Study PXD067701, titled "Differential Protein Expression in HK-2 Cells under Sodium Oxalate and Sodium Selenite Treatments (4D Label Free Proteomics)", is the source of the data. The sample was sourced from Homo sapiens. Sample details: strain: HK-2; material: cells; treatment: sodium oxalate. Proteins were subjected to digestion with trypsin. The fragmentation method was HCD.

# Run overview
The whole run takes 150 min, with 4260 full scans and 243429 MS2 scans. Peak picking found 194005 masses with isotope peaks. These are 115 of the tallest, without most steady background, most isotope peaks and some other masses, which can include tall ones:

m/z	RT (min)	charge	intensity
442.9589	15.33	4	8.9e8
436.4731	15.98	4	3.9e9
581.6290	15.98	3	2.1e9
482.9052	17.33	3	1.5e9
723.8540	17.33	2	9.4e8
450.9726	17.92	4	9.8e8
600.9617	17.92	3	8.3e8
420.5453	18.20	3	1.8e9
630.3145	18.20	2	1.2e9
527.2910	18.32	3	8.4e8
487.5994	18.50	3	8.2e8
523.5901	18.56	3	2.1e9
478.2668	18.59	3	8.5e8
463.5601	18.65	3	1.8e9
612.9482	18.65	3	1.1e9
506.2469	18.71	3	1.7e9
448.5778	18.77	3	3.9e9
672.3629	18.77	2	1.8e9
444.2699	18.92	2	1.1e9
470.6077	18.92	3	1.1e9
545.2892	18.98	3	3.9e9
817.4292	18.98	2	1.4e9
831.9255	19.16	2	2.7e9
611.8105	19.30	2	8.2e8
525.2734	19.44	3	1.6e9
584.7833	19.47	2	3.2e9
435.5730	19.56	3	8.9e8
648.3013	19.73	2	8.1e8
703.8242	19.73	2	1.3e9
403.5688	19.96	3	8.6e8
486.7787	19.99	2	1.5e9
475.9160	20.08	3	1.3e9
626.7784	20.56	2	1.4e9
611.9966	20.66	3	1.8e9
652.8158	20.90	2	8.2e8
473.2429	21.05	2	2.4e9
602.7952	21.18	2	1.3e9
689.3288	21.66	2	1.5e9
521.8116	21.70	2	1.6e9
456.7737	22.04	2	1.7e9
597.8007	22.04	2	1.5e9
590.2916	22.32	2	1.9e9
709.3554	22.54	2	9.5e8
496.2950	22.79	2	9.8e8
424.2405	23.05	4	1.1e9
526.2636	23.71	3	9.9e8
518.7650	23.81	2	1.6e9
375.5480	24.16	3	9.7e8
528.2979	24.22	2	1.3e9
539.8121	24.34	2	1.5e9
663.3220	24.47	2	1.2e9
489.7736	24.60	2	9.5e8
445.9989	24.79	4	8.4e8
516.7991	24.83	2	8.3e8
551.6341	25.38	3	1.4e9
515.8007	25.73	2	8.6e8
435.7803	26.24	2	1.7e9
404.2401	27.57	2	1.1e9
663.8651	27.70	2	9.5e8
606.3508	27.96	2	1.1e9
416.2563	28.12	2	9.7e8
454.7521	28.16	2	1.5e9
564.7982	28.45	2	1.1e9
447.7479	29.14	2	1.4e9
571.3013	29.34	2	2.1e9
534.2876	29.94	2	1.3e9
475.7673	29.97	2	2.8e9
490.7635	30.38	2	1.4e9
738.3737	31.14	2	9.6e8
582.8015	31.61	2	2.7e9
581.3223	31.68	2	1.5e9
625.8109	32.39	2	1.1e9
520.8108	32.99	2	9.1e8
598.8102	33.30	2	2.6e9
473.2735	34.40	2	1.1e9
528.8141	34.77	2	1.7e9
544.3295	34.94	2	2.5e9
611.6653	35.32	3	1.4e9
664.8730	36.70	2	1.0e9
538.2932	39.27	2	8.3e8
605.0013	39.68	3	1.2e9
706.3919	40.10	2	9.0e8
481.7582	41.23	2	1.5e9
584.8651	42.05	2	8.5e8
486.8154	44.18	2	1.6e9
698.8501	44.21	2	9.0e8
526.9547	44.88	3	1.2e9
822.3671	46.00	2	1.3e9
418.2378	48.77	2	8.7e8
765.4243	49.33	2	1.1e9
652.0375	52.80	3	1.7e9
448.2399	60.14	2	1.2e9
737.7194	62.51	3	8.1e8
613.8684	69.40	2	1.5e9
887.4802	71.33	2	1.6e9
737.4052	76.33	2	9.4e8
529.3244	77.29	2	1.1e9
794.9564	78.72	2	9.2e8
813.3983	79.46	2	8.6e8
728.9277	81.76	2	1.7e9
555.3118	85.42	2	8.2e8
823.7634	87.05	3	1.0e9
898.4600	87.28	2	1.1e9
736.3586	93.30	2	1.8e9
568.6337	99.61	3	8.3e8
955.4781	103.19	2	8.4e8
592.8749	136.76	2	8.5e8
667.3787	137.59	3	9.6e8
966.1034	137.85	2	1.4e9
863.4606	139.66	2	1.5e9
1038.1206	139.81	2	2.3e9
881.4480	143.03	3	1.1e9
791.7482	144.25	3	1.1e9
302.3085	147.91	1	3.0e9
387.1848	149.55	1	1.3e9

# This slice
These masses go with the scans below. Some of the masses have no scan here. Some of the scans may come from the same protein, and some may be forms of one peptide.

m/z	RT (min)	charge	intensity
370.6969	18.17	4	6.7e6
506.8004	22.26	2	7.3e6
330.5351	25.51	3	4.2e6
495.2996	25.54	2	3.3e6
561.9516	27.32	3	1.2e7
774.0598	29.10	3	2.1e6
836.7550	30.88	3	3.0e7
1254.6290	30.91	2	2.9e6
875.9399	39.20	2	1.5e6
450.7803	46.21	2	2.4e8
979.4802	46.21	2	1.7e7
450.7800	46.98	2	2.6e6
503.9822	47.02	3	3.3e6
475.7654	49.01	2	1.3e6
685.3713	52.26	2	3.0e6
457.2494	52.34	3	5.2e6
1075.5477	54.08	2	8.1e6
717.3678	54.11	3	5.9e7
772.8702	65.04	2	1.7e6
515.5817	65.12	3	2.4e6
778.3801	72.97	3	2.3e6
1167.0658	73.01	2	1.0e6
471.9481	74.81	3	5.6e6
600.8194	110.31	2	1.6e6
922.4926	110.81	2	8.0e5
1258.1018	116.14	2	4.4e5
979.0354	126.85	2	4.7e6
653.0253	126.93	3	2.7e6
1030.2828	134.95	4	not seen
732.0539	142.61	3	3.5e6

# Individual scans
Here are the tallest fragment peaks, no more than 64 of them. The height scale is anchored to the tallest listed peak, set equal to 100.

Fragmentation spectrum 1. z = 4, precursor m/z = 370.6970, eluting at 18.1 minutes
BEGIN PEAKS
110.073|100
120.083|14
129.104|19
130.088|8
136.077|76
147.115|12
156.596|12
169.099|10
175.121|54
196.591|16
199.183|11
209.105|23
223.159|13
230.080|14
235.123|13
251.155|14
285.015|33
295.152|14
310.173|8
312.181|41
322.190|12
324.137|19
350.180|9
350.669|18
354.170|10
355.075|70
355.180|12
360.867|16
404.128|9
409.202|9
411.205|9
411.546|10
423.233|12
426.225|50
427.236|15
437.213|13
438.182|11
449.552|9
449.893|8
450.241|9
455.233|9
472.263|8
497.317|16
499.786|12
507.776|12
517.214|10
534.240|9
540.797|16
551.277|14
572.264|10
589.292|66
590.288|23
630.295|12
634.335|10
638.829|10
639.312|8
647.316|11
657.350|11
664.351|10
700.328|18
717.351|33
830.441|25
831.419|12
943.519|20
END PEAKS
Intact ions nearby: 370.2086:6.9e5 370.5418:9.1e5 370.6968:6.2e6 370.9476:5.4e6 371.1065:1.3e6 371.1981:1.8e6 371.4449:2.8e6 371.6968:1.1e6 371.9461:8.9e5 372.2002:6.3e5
Ion assignments: 110.073: immonium H | 136.077: immonium Y | 156.596: y2++ | 175.121: y1 | 209.105: int(AH) | 223.159: int(HL-CO) | 230.080: int(ND) | 251.155: int(HL) | 295.152: y2-NH3 | 312.181: y2 | 322.190: int(AHL) | 324.137: int(DAH) | 350.669: y5-NH3++ | 360.867: y8+++ | 409.202: y3-NH3 | 426.225: y3 | 438.182: int(NDAH) | 472.263: y7++ | 540.797: y8++ | 572.264: y4-NH3 | 589.292: y4 | 700.328: y5-NH3 | 717.351: y5 | 830.441: y6 | 943.519: y7
Possible peptides:
- VNDAHLLQYNHR	99%

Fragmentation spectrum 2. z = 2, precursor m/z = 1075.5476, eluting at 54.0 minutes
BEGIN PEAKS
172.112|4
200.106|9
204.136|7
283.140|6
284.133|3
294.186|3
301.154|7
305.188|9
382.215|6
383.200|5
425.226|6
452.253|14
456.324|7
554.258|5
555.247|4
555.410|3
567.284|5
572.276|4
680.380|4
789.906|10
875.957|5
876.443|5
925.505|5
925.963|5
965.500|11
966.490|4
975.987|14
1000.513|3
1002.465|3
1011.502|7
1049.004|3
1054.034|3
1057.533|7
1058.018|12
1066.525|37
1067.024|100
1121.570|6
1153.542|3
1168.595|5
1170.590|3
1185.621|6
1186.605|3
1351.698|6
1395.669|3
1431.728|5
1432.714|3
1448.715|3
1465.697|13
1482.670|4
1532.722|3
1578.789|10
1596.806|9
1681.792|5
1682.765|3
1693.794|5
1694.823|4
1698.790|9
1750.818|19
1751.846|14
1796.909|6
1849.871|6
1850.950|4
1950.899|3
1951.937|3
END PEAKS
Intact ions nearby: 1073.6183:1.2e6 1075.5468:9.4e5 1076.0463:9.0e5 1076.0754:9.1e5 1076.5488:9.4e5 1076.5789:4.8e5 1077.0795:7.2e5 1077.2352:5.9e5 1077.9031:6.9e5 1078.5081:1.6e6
Ion assignments: 200.106: b2 | 204.136: y2 | 283.140: b3-H2O | 301.154: b3 | 305.188: y3 | 382.215: b4-H2O | 383.200: b4-NH3 | 452.253: y4 | 554.258: b6-H2O | 555.247: b6-NH3 | 567.284: y5 | 572.276: b6 | 789.906: y14++ | 975.987: y18++ | 1002.465: b19++ | 1011.502: y19++ | 1066.525: parent-H2O++ | 1067.024: parent-NH3++ | 1121.570: y10 | 1465.697: y13 | 1578.789: y14 | 1681.792: b16-NH3 | 1693.794: y15 | 1698.790: b16 | 1750.818: y16
Possible peptides:
- QATVGDINTERPGMLDFTGK	99%

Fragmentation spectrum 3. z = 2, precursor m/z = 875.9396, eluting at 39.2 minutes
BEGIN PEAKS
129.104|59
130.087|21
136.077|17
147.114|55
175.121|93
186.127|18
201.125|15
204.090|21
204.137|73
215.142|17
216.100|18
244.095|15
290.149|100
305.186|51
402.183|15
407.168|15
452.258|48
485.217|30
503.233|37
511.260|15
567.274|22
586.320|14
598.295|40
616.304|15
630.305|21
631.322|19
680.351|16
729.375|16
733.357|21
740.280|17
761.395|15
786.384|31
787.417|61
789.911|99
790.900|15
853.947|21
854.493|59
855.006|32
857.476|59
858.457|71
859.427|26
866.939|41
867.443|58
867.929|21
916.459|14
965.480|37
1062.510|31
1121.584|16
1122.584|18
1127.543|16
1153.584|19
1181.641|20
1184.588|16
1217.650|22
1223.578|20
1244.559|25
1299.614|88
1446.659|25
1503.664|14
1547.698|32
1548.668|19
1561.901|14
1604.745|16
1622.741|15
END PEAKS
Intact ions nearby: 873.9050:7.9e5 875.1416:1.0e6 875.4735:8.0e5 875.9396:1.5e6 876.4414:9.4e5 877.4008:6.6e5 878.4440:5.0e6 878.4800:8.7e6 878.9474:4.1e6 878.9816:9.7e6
Compared with scan 2, this peptide measures about 399.22 Da lighter. Recurring here: that scan's y2, y3, y4, y5, y10 and y14++.
Ion assignments: 129.104: y1-H2O | 130.087: y1-NH3 | 147.114: y1 | 186.127: y2-H2O | 204.137: y2 | 305.186: y3 | 452.258: y4 | 567.274: y5 | 680.351: y6 | 733.357: y13++ | 786.384: b7 | 789.911: y14++ | 866.939: parent-H2O++ | 867.443: parent-H2O++ iso1 | 965.480: y9 | 1121.584: y10 | 1122.584: y10 iso1 | 1184.588: b11 | 1299.614: b12 | 1446.659: b13 | 1547.698: b14 | 1604.745: b15
Possible peptides:
- GDINTERPGMLDFTGK	99%

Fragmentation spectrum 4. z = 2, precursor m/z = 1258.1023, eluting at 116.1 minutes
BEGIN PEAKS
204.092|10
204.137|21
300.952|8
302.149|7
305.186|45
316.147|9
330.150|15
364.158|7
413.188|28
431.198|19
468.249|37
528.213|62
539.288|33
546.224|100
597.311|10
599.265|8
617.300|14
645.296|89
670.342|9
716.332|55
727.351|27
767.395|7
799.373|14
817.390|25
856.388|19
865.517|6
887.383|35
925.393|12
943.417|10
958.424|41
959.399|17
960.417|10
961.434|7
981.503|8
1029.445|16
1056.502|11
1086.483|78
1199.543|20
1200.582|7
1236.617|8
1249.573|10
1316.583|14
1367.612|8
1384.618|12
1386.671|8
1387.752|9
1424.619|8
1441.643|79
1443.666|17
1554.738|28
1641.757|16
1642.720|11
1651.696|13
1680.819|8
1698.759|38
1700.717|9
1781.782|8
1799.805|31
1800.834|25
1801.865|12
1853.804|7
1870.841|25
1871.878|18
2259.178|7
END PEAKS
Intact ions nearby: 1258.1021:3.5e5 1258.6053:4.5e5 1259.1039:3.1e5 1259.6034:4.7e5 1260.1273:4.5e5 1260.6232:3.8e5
Ion assignments: 204.137: y2 | 302.149: a3 | 305.186: y3 | 330.150: b3 | 413.188: b4-H2O | 431.198: b4 | 468.249: y4 | 528.213: b5-H2O | 539.288: y5 | 546.224: b5 | 617.300: a6 | 645.296: b6 | 670.342: y6 | 716.332: b7 | 727.351: y7 | 799.373: b8-H2O | 817.390: b8 | 856.388: b9-H2O | 887.383: y8 | 943.417: b10-H2O | 958.424: y9 | 961.434: b10 | 1029.445: y10 | 1056.502: b11-H2O | 1086.483: y11 | 1199.543: y12 | 1249.573: parent-NH3++ | 1367.612: y14-NH3 | 1384.618: y14 | 1424.619: y15-NH3 | 1441.643: y15 | 1554.738: y16 | 1641.757: y17 | 1680.819: y18-H2O
Possible peptides:
- [-17.0265]-QAFTDVATGSLGQGLGAAC[+57.0215]GMAYTGK	99%

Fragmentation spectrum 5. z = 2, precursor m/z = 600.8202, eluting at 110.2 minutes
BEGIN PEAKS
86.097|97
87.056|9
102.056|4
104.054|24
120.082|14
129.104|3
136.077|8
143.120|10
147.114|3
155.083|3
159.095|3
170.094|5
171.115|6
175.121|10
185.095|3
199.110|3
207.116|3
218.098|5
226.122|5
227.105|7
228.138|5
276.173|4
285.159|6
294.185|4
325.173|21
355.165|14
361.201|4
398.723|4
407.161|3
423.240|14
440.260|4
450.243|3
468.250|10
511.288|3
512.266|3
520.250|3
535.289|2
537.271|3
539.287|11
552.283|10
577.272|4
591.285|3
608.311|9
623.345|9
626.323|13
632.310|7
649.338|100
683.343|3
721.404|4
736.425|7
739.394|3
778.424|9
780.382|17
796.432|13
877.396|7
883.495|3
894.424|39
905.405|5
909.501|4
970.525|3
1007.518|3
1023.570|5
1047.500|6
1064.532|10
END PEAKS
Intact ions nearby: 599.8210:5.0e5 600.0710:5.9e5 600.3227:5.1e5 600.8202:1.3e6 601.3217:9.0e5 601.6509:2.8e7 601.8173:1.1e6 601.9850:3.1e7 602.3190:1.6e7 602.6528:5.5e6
Ion assignments: no assignments
Possible peptides: no reliable match

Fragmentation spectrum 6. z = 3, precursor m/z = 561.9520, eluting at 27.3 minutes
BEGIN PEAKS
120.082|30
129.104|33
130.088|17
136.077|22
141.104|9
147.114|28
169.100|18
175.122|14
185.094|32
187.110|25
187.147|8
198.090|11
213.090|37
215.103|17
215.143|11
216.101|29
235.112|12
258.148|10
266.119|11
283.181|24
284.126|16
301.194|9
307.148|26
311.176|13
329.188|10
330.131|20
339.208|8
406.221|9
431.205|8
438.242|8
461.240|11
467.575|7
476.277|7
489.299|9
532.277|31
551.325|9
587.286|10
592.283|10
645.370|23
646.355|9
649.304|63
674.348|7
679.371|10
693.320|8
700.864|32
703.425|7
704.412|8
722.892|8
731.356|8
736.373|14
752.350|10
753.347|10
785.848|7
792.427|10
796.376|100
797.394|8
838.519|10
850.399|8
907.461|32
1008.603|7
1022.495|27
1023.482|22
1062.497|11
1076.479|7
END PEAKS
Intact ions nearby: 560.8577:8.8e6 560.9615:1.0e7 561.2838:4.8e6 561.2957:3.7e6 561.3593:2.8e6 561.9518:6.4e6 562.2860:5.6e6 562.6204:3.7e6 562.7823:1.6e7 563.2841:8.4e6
Ion assignments: 129.104: y1-H2O | 130.088: y1-NH3 | 136.077: immonium Y | 147.114: y1 | 185.094: a2 | 213.090: b2 | 258.148: y2-NH3 | 266.119: b3-H2O | 284.126: b3 | 339.208: int(PLQ) | 438.242: y3 | 467.575: y11+++ | 551.325: y4 | 587.286: y9-NH3++ | 700.864: y11++ | 736.373: y12++ | 797.394: y6
Possible peptides:
- DPAPLQHQMDIYQK	99%

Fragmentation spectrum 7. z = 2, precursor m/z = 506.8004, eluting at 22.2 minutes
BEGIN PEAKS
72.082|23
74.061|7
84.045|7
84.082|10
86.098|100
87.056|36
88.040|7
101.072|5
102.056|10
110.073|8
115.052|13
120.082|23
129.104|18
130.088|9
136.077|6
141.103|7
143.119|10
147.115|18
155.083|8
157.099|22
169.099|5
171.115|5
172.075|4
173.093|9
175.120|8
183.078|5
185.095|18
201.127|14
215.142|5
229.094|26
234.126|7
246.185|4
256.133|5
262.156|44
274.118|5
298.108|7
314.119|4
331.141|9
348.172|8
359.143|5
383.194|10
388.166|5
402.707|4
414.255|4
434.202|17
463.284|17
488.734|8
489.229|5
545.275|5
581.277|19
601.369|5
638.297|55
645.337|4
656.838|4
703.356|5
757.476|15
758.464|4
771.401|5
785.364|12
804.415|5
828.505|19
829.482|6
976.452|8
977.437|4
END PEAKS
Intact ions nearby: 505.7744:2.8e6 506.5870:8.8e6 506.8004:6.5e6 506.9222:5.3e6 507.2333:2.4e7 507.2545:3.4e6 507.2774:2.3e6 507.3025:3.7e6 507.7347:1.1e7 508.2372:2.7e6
Ion assignments: 72.082: immonium V | 84.045: immonium Q-NH3 | 84.082: immonium K-NH3 | 86.098: immonium L/I | 87.056: immonium N | 101.072: immonium Q | 129.104: y1-H2O | 130.088: y1-NH3 | 147.115: y1 | 157.099: a2 | 185.095: b2 | 246.185: y2 | 256.133: b3 | 463.284: y9++ | 601.369: y5 | 828.505: y8
Possible peptides:
- SPAGVQNLVK	85%
- something else	15%

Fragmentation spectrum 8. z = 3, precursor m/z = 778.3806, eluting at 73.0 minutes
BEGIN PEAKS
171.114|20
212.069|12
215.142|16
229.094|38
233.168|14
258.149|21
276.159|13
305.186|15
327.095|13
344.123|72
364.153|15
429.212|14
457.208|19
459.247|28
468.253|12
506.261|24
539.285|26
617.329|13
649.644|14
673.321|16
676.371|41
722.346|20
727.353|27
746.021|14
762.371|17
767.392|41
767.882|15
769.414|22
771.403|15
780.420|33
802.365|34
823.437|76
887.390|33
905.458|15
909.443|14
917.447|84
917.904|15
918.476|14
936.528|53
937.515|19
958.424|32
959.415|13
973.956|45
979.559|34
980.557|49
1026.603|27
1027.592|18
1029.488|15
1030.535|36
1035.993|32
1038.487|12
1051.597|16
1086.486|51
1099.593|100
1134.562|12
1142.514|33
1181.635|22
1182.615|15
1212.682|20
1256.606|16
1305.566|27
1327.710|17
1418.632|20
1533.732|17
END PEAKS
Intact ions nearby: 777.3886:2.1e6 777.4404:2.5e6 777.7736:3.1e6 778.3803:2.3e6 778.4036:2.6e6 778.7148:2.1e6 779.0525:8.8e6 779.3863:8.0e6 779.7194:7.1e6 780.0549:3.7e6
Compared with scan 4, this peptide measures about 182.07 Da lighter. Shared peaks include scan 4's y3, y4, y5, y7, y8, y9 and y11. Shifted by that mass: that scan's b5 to 364.153 (b3 here).
Ion assignments: 305.186: y3 | 364.153: b3 | 468.253: y4 | 539.285: y5 | 727.353: y7 | 887.390: y8 | 958.424: y9 | 1086.486: y11 | 1134.562: b12 | 1256.606: y13
Possible peptides:
- FTDVATGSLGQGLGAAC[+57.0215]GMAYTGK	90%

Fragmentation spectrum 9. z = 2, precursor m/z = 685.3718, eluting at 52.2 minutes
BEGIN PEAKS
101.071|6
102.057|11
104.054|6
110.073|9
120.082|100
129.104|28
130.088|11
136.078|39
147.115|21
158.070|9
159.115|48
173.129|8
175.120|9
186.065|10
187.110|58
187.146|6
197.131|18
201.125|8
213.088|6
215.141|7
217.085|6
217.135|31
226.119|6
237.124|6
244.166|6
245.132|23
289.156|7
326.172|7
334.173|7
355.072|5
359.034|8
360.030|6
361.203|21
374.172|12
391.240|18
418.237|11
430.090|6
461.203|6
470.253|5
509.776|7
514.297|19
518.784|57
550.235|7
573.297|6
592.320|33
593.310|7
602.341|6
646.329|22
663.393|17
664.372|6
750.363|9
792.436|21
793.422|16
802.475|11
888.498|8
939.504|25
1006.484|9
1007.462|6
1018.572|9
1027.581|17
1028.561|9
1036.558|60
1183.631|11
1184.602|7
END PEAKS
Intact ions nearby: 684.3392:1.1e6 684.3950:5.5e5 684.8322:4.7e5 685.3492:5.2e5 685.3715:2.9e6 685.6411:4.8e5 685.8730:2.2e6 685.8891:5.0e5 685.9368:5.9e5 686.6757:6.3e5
Ion assignments: 102.057: immonium E | 120.082: immonium F | 129.104: y1-H2O | 130.088: y1-NH3 | 147.115: y1 | 159.115: a2 | 187.110: b2 | 217.085: int(ES) | 217.135: int(FP-CO) | 245.132: int(FP) | 391.240: y3 | 470.253: y8++ | 509.776: y9-H2O++ | 518.784: y9++ | 592.320: y10++ | 646.329: int(PFESGK) | 663.393: y6 | 792.436: y7 | 939.504: y8 | 1036.558: y9 | 1183.631: y10
Possible peptides:
- SVFPFESGKPFK	99%

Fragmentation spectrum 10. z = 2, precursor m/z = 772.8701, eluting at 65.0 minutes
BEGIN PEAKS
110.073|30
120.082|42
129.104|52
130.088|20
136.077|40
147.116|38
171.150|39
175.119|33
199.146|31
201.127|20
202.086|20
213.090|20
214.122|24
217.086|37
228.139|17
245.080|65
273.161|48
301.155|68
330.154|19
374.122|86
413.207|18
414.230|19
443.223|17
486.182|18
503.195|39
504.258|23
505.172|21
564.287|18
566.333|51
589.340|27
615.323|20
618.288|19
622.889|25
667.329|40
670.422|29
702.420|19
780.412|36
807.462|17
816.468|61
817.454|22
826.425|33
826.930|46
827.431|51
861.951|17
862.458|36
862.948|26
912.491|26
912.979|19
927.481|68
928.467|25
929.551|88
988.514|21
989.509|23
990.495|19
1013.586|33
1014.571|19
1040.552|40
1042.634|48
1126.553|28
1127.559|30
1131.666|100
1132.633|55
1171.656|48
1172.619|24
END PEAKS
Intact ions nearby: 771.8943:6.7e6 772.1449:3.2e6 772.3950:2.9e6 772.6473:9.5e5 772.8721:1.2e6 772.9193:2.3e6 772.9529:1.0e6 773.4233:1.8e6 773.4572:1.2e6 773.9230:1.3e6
Ion assignments: 110.073: immonium H | 120.082: immonium F | 129.104: y1-H2O | 130.088: y1-NH3 | 136.077: immonium Y | 147.116: y1 | 217.086: a2 | 245.080: b2 | 374.122: b3 | 504.258: y4 | 505.172: b4 | 618.288: b10++ | 667.329: y5 | 780.412: y6 | 927.481: y7 | 1040.552: y8
Possible peptides:
- DEEMLFIYGHYK	99%

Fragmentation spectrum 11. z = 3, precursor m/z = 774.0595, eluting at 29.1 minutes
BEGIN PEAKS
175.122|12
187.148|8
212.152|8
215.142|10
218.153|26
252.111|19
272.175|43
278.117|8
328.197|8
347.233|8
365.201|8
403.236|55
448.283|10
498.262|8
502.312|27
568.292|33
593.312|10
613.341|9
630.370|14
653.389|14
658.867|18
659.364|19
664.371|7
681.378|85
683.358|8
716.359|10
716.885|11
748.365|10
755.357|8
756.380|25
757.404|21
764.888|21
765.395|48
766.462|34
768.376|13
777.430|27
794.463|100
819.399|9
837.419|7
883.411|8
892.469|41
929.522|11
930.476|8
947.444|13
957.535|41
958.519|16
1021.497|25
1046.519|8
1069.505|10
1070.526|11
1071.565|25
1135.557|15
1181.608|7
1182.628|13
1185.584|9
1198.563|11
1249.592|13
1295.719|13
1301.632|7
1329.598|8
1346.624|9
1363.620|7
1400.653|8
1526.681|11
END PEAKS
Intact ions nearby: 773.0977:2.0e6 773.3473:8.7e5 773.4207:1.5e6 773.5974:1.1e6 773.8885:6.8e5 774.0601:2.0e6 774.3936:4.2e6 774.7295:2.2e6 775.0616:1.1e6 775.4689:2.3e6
Ion assignments: 218.153: y2 | 278.117: int(YN) | 365.201: b3-H2O | 403.236: y4 | 502.312: y5 | 568.292: b5 | 593.312: b10++ | 613.341: y6-NH3 | 630.370: y6 | 681.378: b6 | 755.357: y13-NH3++ | 766.462: a7 | 768.376: parent-NH3+++ | 777.430: y7 | 794.463: b7 | 892.469: y8 | 957.535: b8 | 1021.497: y9 | 1071.565: b9 | 1135.557: y10 | 1249.592: y11 | 1346.624: y12-NH3 | 1363.620: y12 | 1526.681: y13
Possible peptides:
- RPENAIIYNNNEDFQVGQAK	99%

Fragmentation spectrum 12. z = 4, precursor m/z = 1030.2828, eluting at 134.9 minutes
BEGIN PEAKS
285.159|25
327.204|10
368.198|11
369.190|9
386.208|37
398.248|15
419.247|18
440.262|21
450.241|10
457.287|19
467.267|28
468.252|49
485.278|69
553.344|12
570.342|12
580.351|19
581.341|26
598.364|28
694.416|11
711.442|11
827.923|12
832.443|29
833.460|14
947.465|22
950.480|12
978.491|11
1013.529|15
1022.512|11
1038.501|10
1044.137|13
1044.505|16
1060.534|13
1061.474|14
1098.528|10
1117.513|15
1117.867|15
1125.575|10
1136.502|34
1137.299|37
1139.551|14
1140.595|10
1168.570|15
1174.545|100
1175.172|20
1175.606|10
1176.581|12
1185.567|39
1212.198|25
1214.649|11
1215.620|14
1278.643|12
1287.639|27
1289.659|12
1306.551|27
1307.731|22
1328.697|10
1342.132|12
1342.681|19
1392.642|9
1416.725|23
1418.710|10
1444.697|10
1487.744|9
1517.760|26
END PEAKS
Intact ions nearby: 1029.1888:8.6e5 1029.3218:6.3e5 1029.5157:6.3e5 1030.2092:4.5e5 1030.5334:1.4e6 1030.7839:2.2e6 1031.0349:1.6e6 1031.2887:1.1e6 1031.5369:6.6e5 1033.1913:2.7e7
Ion assignments: 285.159: int(ANV) | 327.204: int(NVI) | 368.198: b4-H2O | 386.208: b4 | 419.247: y3 | 467.267: b5-H2O | 468.252: b5-NH3 | 485.278: b5 | 580.351: b6-H2O | 581.341: b6-NH3 | 598.364: b6 | 694.416: b7-NH3 | 711.442: b7 | 827.923: y14++ | 832.443: y7 | 947.465: y8 | 950.480: y17++ | 1044.505: b22-H2O++ | 1060.534: y9 | 1098.528: y31+++ | 1176.581: y21-H2O++ | 1185.567: y21++ | 1342.681: b28-H2O++ | 1416.725: y12 | 1418.710: b15-NH3 | 1517.760: y13
Possible peptides:
- SLANVILGGYGTTSTAGGKPMEISGTHTEINLDNAIDMIR	90%

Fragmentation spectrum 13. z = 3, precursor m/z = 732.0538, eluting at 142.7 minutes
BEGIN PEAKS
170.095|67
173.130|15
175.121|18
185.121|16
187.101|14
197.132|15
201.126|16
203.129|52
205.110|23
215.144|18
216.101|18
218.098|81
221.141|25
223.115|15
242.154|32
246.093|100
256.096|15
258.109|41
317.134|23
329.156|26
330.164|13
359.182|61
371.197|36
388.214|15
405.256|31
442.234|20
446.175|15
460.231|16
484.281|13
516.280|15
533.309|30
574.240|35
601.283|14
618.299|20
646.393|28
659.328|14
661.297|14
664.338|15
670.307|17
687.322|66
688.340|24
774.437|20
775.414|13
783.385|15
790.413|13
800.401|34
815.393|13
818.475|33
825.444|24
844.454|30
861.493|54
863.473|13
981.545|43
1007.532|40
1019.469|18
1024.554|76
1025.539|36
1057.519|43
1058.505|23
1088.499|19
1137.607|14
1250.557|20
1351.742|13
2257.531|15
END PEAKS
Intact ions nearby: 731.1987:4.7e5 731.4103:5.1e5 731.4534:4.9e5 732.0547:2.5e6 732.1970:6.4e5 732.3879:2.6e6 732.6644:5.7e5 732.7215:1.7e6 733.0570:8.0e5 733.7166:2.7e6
Ion assignments: 203.129: y3++ | 216.101: int(SQ) | 218.098: a2 | 242.154: int(QI) | 246.093: b2 | 258.109: int(EQ) | 317.134: b3 | 371.197: int(EQI) | 388.214: y3-NH3 | 405.256: y3 | 442.234: int(AEQI) | 446.175: b4 | 484.281: int(EQII) | 516.280: y4-NH3 | 533.309: y4 | 574.240: b5 | 646.393: y5 | 659.328: a6 | 670.307: b6-NH3 | 687.322: b6 | 774.437: y6 | 783.385: b7-NH3 | 800.401: b7 | 844.454: y7-NH3 | 861.493: y7 | 1007.532: y8-NH3 | 1024.554: y8 | 1057.519: b9 | 1137.607: y9
Possible peptides:
- NMAEQIIQEIYSQIQSK[+43.0058]K	85%
- something else	15%

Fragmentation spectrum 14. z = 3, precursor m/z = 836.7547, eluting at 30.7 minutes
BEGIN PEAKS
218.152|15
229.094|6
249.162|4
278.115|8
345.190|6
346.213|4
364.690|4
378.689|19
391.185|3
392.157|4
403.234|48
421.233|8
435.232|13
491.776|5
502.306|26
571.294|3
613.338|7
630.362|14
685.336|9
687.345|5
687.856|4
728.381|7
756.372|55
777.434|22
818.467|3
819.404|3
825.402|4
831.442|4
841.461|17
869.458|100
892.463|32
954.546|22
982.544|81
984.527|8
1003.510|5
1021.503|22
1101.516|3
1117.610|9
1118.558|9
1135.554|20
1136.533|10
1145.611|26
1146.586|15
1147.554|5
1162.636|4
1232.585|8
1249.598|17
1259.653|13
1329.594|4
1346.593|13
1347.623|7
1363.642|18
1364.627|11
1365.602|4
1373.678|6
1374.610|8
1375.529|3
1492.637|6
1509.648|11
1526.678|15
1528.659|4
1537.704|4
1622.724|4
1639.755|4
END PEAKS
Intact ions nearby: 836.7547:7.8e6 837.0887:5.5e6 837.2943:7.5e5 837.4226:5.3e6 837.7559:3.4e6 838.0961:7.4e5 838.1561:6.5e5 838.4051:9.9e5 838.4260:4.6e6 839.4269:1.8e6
Against scan 11, the neutral mass is about 188.09 Da heavier. The peaks in common include scan 11's y5, y6, y7, y8, y9, y10, y11 and y12. Shifted by that mass: that scan's b5 to 756.372 (b7 here), b6 to 869.458 (b8 here), b7 to 982.544 (b9 here), b8 to 1145.611 (b10 here), b9 to 1259.653 (b11 here).
Ion assignments: 218.152: y2 | 229.094: int(NN) | 278.115: int(YN) | 345.190: b3 | 346.213: y3 | 378.689: b7++ | 403.234: y4 | 435.232: b8++ | 491.776: b9++ | 502.306: y5 | 571.294: b5 | 613.338: y6-NH3 | 630.362: y6 | 685.336: b6 | 687.345: b12++ | 728.381: a7 | 756.372: b7 | 777.434: y7 | 841.461: a8 | 869.458: b8 | 892.463: y8 | 954.546: a9 | 982.544: b9 | 1003.510: y9-H2O | 1021.503: y9 | 1117.610: a10 | 1135.554: y10 | 1145.611: b10 | 1232.585: y11-NH3 | 1249.598: y11 | 1259.653: b11 | 1363.642: y12 | 1373.678: b12
Possible peptides:
- TSRPENAIIYNNNEDFQVGQAK	99%

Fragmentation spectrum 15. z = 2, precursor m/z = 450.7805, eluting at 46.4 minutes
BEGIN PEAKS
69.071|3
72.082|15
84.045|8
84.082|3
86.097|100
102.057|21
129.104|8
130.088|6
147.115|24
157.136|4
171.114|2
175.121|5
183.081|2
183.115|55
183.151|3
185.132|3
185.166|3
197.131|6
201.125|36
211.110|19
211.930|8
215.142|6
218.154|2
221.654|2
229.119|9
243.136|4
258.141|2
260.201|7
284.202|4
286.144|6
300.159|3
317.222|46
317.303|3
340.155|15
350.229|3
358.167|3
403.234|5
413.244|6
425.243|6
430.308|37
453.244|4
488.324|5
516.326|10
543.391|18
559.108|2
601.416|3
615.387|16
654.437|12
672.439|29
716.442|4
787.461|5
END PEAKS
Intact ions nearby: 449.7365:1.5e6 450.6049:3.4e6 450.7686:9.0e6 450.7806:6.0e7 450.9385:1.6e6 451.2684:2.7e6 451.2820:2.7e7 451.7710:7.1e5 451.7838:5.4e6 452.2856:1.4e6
Ion assignments: 72.082: immonium V | 84.045: immonium E-H2O | 84.082: immonium K-NH3 | 86.097: immonium L/I | 102.057: immonium E | 129.104: y1-H2O | 130.088: y1-NH3 | 147.115: y1 | 157.136: int(LA-CO) | 185.132: int(LA) | 201.125: a2 | 211.110: b2-H2O | 215.142: int(EL-CO) | 229.119: b2 | 243.136: int(EL) | 284.202: int(ALV) | 340.155: b3-H2O | 358.167: b3 | 430.308: y4 | 453.244: b4-H2O | 543.391: y5 | 654.437: y6-H2O | 672.439: y6 | 787.461: y7
Possible peptides:
- LDELALVK	55%
- LDEILIGK	25%
- something else	20%

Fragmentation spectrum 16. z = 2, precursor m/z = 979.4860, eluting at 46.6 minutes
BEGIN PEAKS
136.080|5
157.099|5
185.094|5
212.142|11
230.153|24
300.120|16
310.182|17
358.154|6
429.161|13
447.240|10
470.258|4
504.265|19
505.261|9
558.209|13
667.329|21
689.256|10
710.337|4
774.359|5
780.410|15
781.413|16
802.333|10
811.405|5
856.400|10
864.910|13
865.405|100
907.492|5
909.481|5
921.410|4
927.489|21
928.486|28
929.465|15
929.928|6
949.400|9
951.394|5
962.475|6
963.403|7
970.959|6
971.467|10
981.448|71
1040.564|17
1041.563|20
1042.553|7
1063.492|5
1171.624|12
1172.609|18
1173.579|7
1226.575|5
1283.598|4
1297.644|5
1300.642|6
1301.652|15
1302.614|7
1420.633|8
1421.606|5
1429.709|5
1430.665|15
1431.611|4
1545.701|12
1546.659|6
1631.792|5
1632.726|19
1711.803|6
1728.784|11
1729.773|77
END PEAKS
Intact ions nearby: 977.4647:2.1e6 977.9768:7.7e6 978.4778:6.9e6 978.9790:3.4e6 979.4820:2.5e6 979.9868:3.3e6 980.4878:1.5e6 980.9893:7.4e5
Relative to scan 10, the neutral mass is about 413.23 Da heavier. The peaks in common include scan 10's y4, y5, y6, y7 and y8.
Ion assignments: 136.080: immonium Y | 212.142: b2-H2O | 230.153: b2 | 310.182: y2 | 358.154: int(YGH) | 447.240: y3 | 504.265: y4 | 558.209: int(PSDEE) | 667.329: y5 | 689.256: int(PSDEEM) | 780.410: y6 | 856.400: y14-NH3++ | 864.910: y14++ | 927.489: y7 | 970.959: parent-NH3++ | 971.467: parent-NH3++ iso1 | 1040.564: y8 | 1041.563: y8 iso1 | 1171.624: y9 | 1283.598: y10-NH3 | 1300.642: y10 | 1429.709: y11 | 1631.792: y13 | 1711.803: y14-NH3 | 1728.784: y14
Possible peptides:
- TKPSDEEMLFIYGHYK	99%

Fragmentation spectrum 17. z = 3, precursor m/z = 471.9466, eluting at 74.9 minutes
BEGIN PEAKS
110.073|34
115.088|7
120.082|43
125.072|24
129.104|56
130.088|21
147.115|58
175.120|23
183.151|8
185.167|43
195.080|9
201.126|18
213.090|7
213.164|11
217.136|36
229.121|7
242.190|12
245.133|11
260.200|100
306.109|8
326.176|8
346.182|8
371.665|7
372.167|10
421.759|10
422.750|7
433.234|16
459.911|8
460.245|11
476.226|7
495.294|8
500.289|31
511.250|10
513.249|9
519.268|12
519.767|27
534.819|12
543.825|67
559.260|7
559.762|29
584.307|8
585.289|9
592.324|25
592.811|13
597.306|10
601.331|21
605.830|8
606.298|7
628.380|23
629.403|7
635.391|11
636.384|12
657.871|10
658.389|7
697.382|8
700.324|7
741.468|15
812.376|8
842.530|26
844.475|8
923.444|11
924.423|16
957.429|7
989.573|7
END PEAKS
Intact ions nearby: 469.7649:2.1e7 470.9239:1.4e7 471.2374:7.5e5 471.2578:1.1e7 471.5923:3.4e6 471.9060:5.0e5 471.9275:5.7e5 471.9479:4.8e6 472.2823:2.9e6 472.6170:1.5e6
Ion assignments: 120.082: immonium F | 175.120: y1 | 185.167: a2 | 421.759: y7++ | 495.294: y8++ | 500.289: y4 | 534.819: y9-H2O++ | 543.825: y9++ | 592.324: y10-H2O++ | 592.811: y10-NH3++ | 601.331: y10++ | 628.380: y5 | 657.871: y11++ | 741.468: y6 | 989.573: y8
Possible peptides:
- VLDPFTIKPLDR	99%

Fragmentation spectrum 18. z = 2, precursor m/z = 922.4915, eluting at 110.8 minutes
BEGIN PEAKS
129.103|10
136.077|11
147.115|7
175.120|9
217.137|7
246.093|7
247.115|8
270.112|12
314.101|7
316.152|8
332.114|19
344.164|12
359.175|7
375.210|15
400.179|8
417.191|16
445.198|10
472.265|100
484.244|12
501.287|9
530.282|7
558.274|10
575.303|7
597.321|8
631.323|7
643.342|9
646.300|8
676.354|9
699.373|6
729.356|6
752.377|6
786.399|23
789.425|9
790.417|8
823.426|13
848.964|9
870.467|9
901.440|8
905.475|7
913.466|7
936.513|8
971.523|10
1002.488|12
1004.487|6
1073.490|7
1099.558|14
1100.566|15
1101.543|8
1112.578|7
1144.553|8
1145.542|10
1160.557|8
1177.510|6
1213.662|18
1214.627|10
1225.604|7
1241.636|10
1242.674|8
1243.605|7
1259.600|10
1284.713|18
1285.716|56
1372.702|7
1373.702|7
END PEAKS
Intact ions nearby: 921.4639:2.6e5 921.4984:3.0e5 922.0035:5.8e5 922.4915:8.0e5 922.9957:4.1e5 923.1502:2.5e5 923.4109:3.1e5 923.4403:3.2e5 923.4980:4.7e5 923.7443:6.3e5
Ion assignments: 129.103: y1-H2O | 147.115: y1 | 217.137: a2 | 270.112: int(PGD) | 375.210: y3 | 472.265: y4 | 484.244: int(PGDTI) | 631.323: b6 | 848.964: y16++ | 870.467: y8 | 913.466: parent-H2O++ | 971.523: y9 | 1100.566: y10 | 1160.557: b11 | 1213.662: y11 | 1241.636: b12-H2O | 1259.600: b12 | 1372.702: b13 | 1373.702: b13 iso1
Possible peptides:
- FPGDTILETGEVIPPMK	99%

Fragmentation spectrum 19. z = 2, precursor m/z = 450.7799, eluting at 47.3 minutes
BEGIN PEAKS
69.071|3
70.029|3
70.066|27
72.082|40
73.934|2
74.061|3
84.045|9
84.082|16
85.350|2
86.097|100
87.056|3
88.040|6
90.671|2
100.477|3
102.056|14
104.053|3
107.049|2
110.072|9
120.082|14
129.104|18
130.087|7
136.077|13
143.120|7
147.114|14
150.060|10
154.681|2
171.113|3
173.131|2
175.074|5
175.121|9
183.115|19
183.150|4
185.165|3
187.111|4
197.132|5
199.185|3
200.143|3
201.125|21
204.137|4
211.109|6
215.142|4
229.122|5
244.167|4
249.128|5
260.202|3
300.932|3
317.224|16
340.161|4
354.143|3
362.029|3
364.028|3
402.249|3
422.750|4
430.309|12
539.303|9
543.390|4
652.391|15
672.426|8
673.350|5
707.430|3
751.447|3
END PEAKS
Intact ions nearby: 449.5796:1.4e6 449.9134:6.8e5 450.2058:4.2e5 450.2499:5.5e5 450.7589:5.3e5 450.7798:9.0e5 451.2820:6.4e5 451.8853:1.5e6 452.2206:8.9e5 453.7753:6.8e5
Ion assignments: 84.045: immonium E-H2O | 84.082: immonium K-NH3 | 86.097: immonium L/I | 88.040: immonium D | 102.056: immonium E | 129.104: y1-H2O | 130.087: y1-NH3 | 147.114: y1 | 187.111: y2-NH3 | 201.125: a2 | 204.137: y2 | 211.109: b2-H2O | 229.122: b2 | 317.224: y3 | 340.161: b3-H2O | 430.309: y4 | 543.390: y5 | 672.426: y6
Possible peptides:
- LDEILIGK	85%
- LDELALVK	15%

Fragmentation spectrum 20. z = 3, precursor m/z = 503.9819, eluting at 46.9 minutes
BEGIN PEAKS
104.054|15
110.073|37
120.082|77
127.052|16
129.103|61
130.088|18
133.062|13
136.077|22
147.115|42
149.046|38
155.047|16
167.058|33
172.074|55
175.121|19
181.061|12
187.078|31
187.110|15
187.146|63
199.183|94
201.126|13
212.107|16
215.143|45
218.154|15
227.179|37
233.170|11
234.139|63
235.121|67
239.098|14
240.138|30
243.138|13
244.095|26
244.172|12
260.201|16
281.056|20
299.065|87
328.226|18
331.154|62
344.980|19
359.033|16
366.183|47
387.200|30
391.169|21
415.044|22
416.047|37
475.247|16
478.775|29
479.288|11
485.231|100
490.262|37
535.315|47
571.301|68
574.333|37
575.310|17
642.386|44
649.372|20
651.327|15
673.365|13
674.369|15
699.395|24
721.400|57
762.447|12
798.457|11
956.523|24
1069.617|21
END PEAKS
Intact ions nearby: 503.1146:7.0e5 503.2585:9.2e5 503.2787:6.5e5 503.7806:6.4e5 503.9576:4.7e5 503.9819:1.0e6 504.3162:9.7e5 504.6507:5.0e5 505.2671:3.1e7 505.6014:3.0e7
Ion assignments: 175.121: y1 | 199.183: a2 | 227.179: b2 | 328.226: b3 | 478.775: y9++ | 535.315: y10++ | 571.301: y5 | 642.386: y12++ | 699.395: y6 | 798.457: y7 | 956.523: y9 | 1069.617: y10
Possible peptides:
- LITILGTVKPNANR	99%

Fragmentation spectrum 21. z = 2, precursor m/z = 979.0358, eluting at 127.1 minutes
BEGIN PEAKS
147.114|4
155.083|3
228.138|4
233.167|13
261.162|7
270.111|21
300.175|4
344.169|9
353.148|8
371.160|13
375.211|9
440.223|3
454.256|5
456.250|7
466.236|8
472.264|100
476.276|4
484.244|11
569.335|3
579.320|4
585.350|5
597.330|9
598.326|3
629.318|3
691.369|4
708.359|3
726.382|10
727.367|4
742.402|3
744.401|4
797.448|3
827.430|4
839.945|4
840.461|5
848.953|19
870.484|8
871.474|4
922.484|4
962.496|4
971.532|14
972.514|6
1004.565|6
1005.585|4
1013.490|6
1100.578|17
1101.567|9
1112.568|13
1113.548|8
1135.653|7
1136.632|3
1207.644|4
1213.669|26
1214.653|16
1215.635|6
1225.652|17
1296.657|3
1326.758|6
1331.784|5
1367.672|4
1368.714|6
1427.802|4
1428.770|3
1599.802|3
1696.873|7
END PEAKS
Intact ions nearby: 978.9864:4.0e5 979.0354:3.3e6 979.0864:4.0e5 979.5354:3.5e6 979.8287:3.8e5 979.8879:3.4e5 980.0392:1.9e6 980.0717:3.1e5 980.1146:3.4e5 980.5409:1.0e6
Against scan 18, this peptide measures about 113.09 Da heavier. Recurring here: scan 18's y1, y3, y4, y8, y9, y10, y11 and y16++. Moved by the same mass: that scan's b6 to 744.401 (b7 here).
Ion assignments: 147.114: y1 | 155.083: int(PG) | 233.167: a2 | 261.162: b2 | 270.111: int(PGD) | 371.160: int(PGDT) | 375.211: y3 | 454.256: y4-H2O | 472.264: y4 | 484.244: int(PGDTI) | 585.350: y5 | 597.330: int(PGDTIL) | 598.326: y11-H2O++ | 726.382: b7-H2O | 744.401: b7 | 839.945: y16-H2O++ | 848.953: y16++ | 870.484: y8 | 922.484: y17++ | 971.532: y9 | 1100.578: y10 | 1213.669: y11 | 1326.758: y12 | 1427.802: y13 | 1696.873: y16
Possible peptides:
- IFPGDTILETGEVIPPMK	99%

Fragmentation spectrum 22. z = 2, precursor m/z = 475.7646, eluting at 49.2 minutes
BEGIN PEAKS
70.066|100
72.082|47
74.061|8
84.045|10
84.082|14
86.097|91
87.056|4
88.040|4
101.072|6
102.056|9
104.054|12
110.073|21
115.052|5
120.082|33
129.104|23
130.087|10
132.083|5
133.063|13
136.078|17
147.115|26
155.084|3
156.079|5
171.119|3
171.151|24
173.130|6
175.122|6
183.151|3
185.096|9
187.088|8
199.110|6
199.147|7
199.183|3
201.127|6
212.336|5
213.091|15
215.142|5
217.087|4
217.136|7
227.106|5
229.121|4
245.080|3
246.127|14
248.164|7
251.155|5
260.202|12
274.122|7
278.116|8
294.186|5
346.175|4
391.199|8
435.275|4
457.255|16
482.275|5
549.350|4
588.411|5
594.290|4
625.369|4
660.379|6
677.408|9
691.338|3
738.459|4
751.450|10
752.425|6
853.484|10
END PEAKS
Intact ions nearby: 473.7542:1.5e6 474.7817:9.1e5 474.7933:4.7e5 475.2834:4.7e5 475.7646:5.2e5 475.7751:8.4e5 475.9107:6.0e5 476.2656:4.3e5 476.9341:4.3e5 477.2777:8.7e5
Ion assignments: 84.045: immonium Q-NH3 | 84.082: immonium K-NH3 | 86.097: immonium L/I | 101.072: immonium Q | 120.082: immonium F | 129.104: y1-H2O | 130.087: y1-NH3 | 147.115: y1 | 246.127: a2 | 274.122: b2 | 294.186: y2 | 549.350: y5 | 660.379: y6-NH3 | 677.408: y6
Possible peptides:
- SWQAAIFK	60%
- something else	40%

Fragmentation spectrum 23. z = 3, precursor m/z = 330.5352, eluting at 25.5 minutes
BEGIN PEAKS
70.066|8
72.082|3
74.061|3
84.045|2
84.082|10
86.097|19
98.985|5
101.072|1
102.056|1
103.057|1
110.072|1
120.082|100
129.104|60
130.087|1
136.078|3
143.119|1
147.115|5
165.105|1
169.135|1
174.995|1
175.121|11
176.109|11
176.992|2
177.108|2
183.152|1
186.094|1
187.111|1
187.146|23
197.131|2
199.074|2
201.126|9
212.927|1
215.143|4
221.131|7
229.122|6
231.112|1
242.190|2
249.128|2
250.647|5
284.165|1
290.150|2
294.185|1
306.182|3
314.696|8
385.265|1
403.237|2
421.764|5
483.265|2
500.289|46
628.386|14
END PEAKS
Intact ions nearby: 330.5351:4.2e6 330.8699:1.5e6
Compared with scan 17, this peptide measures about 424.23 Da lighter. Shared peaks include scan 17's y1, y4, y5 and y7++.
Ion assignments: 70.066: immonium P | 74.061: immonium T | 84.082: immonium K-NH3 | 86.097: immonium L/I | 120.082: immonium F | 175.121: y1 | 187.146: int(TI-CO) | 197.131: int(TI-H2O) | 201.126: int(LD-CO) | 215.143: int(TI) | 221.131: a2 | 229.122: int(LD) | 242.190: int(IK) | 249.128: b2 | 250.647: y4++ | 290.150: y2 | 294.185: b5++ | 306.182: y5-NH3++ | 314.696: y5++ | 403.237: y3 | 421.764: y7++ | 483.265: y4-NH3 | 500.289: y4 | 628.386: y5
Possible peptides:
- FTIKPLDR	99%

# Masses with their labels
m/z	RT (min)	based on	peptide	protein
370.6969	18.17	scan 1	VNDAHLLQYNHR	LGALS3
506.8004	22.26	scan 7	SPAGVQNLVK	NNT
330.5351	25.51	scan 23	FTIKPLDR	TKT
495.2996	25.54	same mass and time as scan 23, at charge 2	FTIKPLDR	TKT
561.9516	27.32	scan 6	DPAPLQHQMDIYQK	TKT
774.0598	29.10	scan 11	RPENAIIYNNNEDFQVGQAK	TKT
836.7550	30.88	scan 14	TSRPENAIIYNNNEDFQVGQAK	TKT
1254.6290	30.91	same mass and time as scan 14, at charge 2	TSRPENAIIYNNNEDFQVGQAK	TKT
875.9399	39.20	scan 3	GDINTERPGMLDFTGK	DBI
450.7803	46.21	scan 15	LDELALVK (uncertain)	-
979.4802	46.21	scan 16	TKPSDEEMLFIYGHYK	DBI
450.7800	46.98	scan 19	LDEILIGK	POLR3H
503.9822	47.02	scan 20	LITILGTVKPNANR	LGALS3
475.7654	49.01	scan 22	SWQAAIFK (uncertain)	PI4KA (or a close relative), if the peptide is right
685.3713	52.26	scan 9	SVFPFESGKPFK	LGALS3
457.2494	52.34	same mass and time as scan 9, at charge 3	SVFPFESGKPFK	LGALS3
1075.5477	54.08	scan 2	QATVGDINTERPGMLDFTGK	DBI
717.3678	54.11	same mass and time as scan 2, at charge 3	QATVGDINTERPGMLDFTGK	DBI
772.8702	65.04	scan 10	DEEMLFIYGHYK	DBI
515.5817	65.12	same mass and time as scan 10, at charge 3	DEEMLFIYGHYK	DBI
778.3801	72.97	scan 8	FTDVATGSLGQGLGAAC[+57.0215]GMAYTGK	TKT
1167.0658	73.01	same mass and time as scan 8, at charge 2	FTDVATGSLGQGLGAAC[+57.0215]GMAYTGK	TKT
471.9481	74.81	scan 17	VLDPFTIKPLDR	TKT
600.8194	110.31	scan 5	no label	-
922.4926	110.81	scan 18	FPGDTILETGEVIPPMK	NDUFB6
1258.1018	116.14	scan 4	[-17.0265]-QAFTDVATGSLGQGLGAAC[+57.0215]GMAYTGK	TKT
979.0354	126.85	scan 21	IFPGDTILETGEVIPPMK	NDUFB6
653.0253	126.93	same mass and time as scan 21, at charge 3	IFPGDTILETGEVIPPMK	NDUFB6
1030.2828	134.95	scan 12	SLANVILGGYGTTSTAGGKPMEISGTHTEINLDNAIDMIR	NNT
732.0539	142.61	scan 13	NMAEQIIQEIYSQIQSK[+43.0058]K	TKT

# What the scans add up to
- Scans 1, 9 and 20: 3 peptides of Galectin-3 (LGALS3, P17931). These scans cover residues 131-144, 188-199 and 213-224 of its 250 residues.
- Scans 2, 3, 10 and 16: 4 peptides of Acyl-CoA-binding protein (DBI, P07108). These scans cover residues 18-53 of its 87 residues.
- Scans 4, 6, 8, 11, 13, 14, 17 and 23: 8 peptides of Transketolase (TKT, P29401). These scans cover residues 115-140, 191-204, 265-282, 472-493 and 531-542 of its 623 residues.
- Scans 7 and 12: 2 peptides of NAD(P) transhydrogenase, mitochondrial (NNT, Q13423). These scans cover residues 75-84 and 883-922 of its 1086 residues.
- Scans 18 and 21: 2 peptides of NADH dehydrogenase [ubiquinone] 1 beta subcomplex subunit 6 (NDUFB6, O95139). These scans cover residues 104-121 of its 128 residues.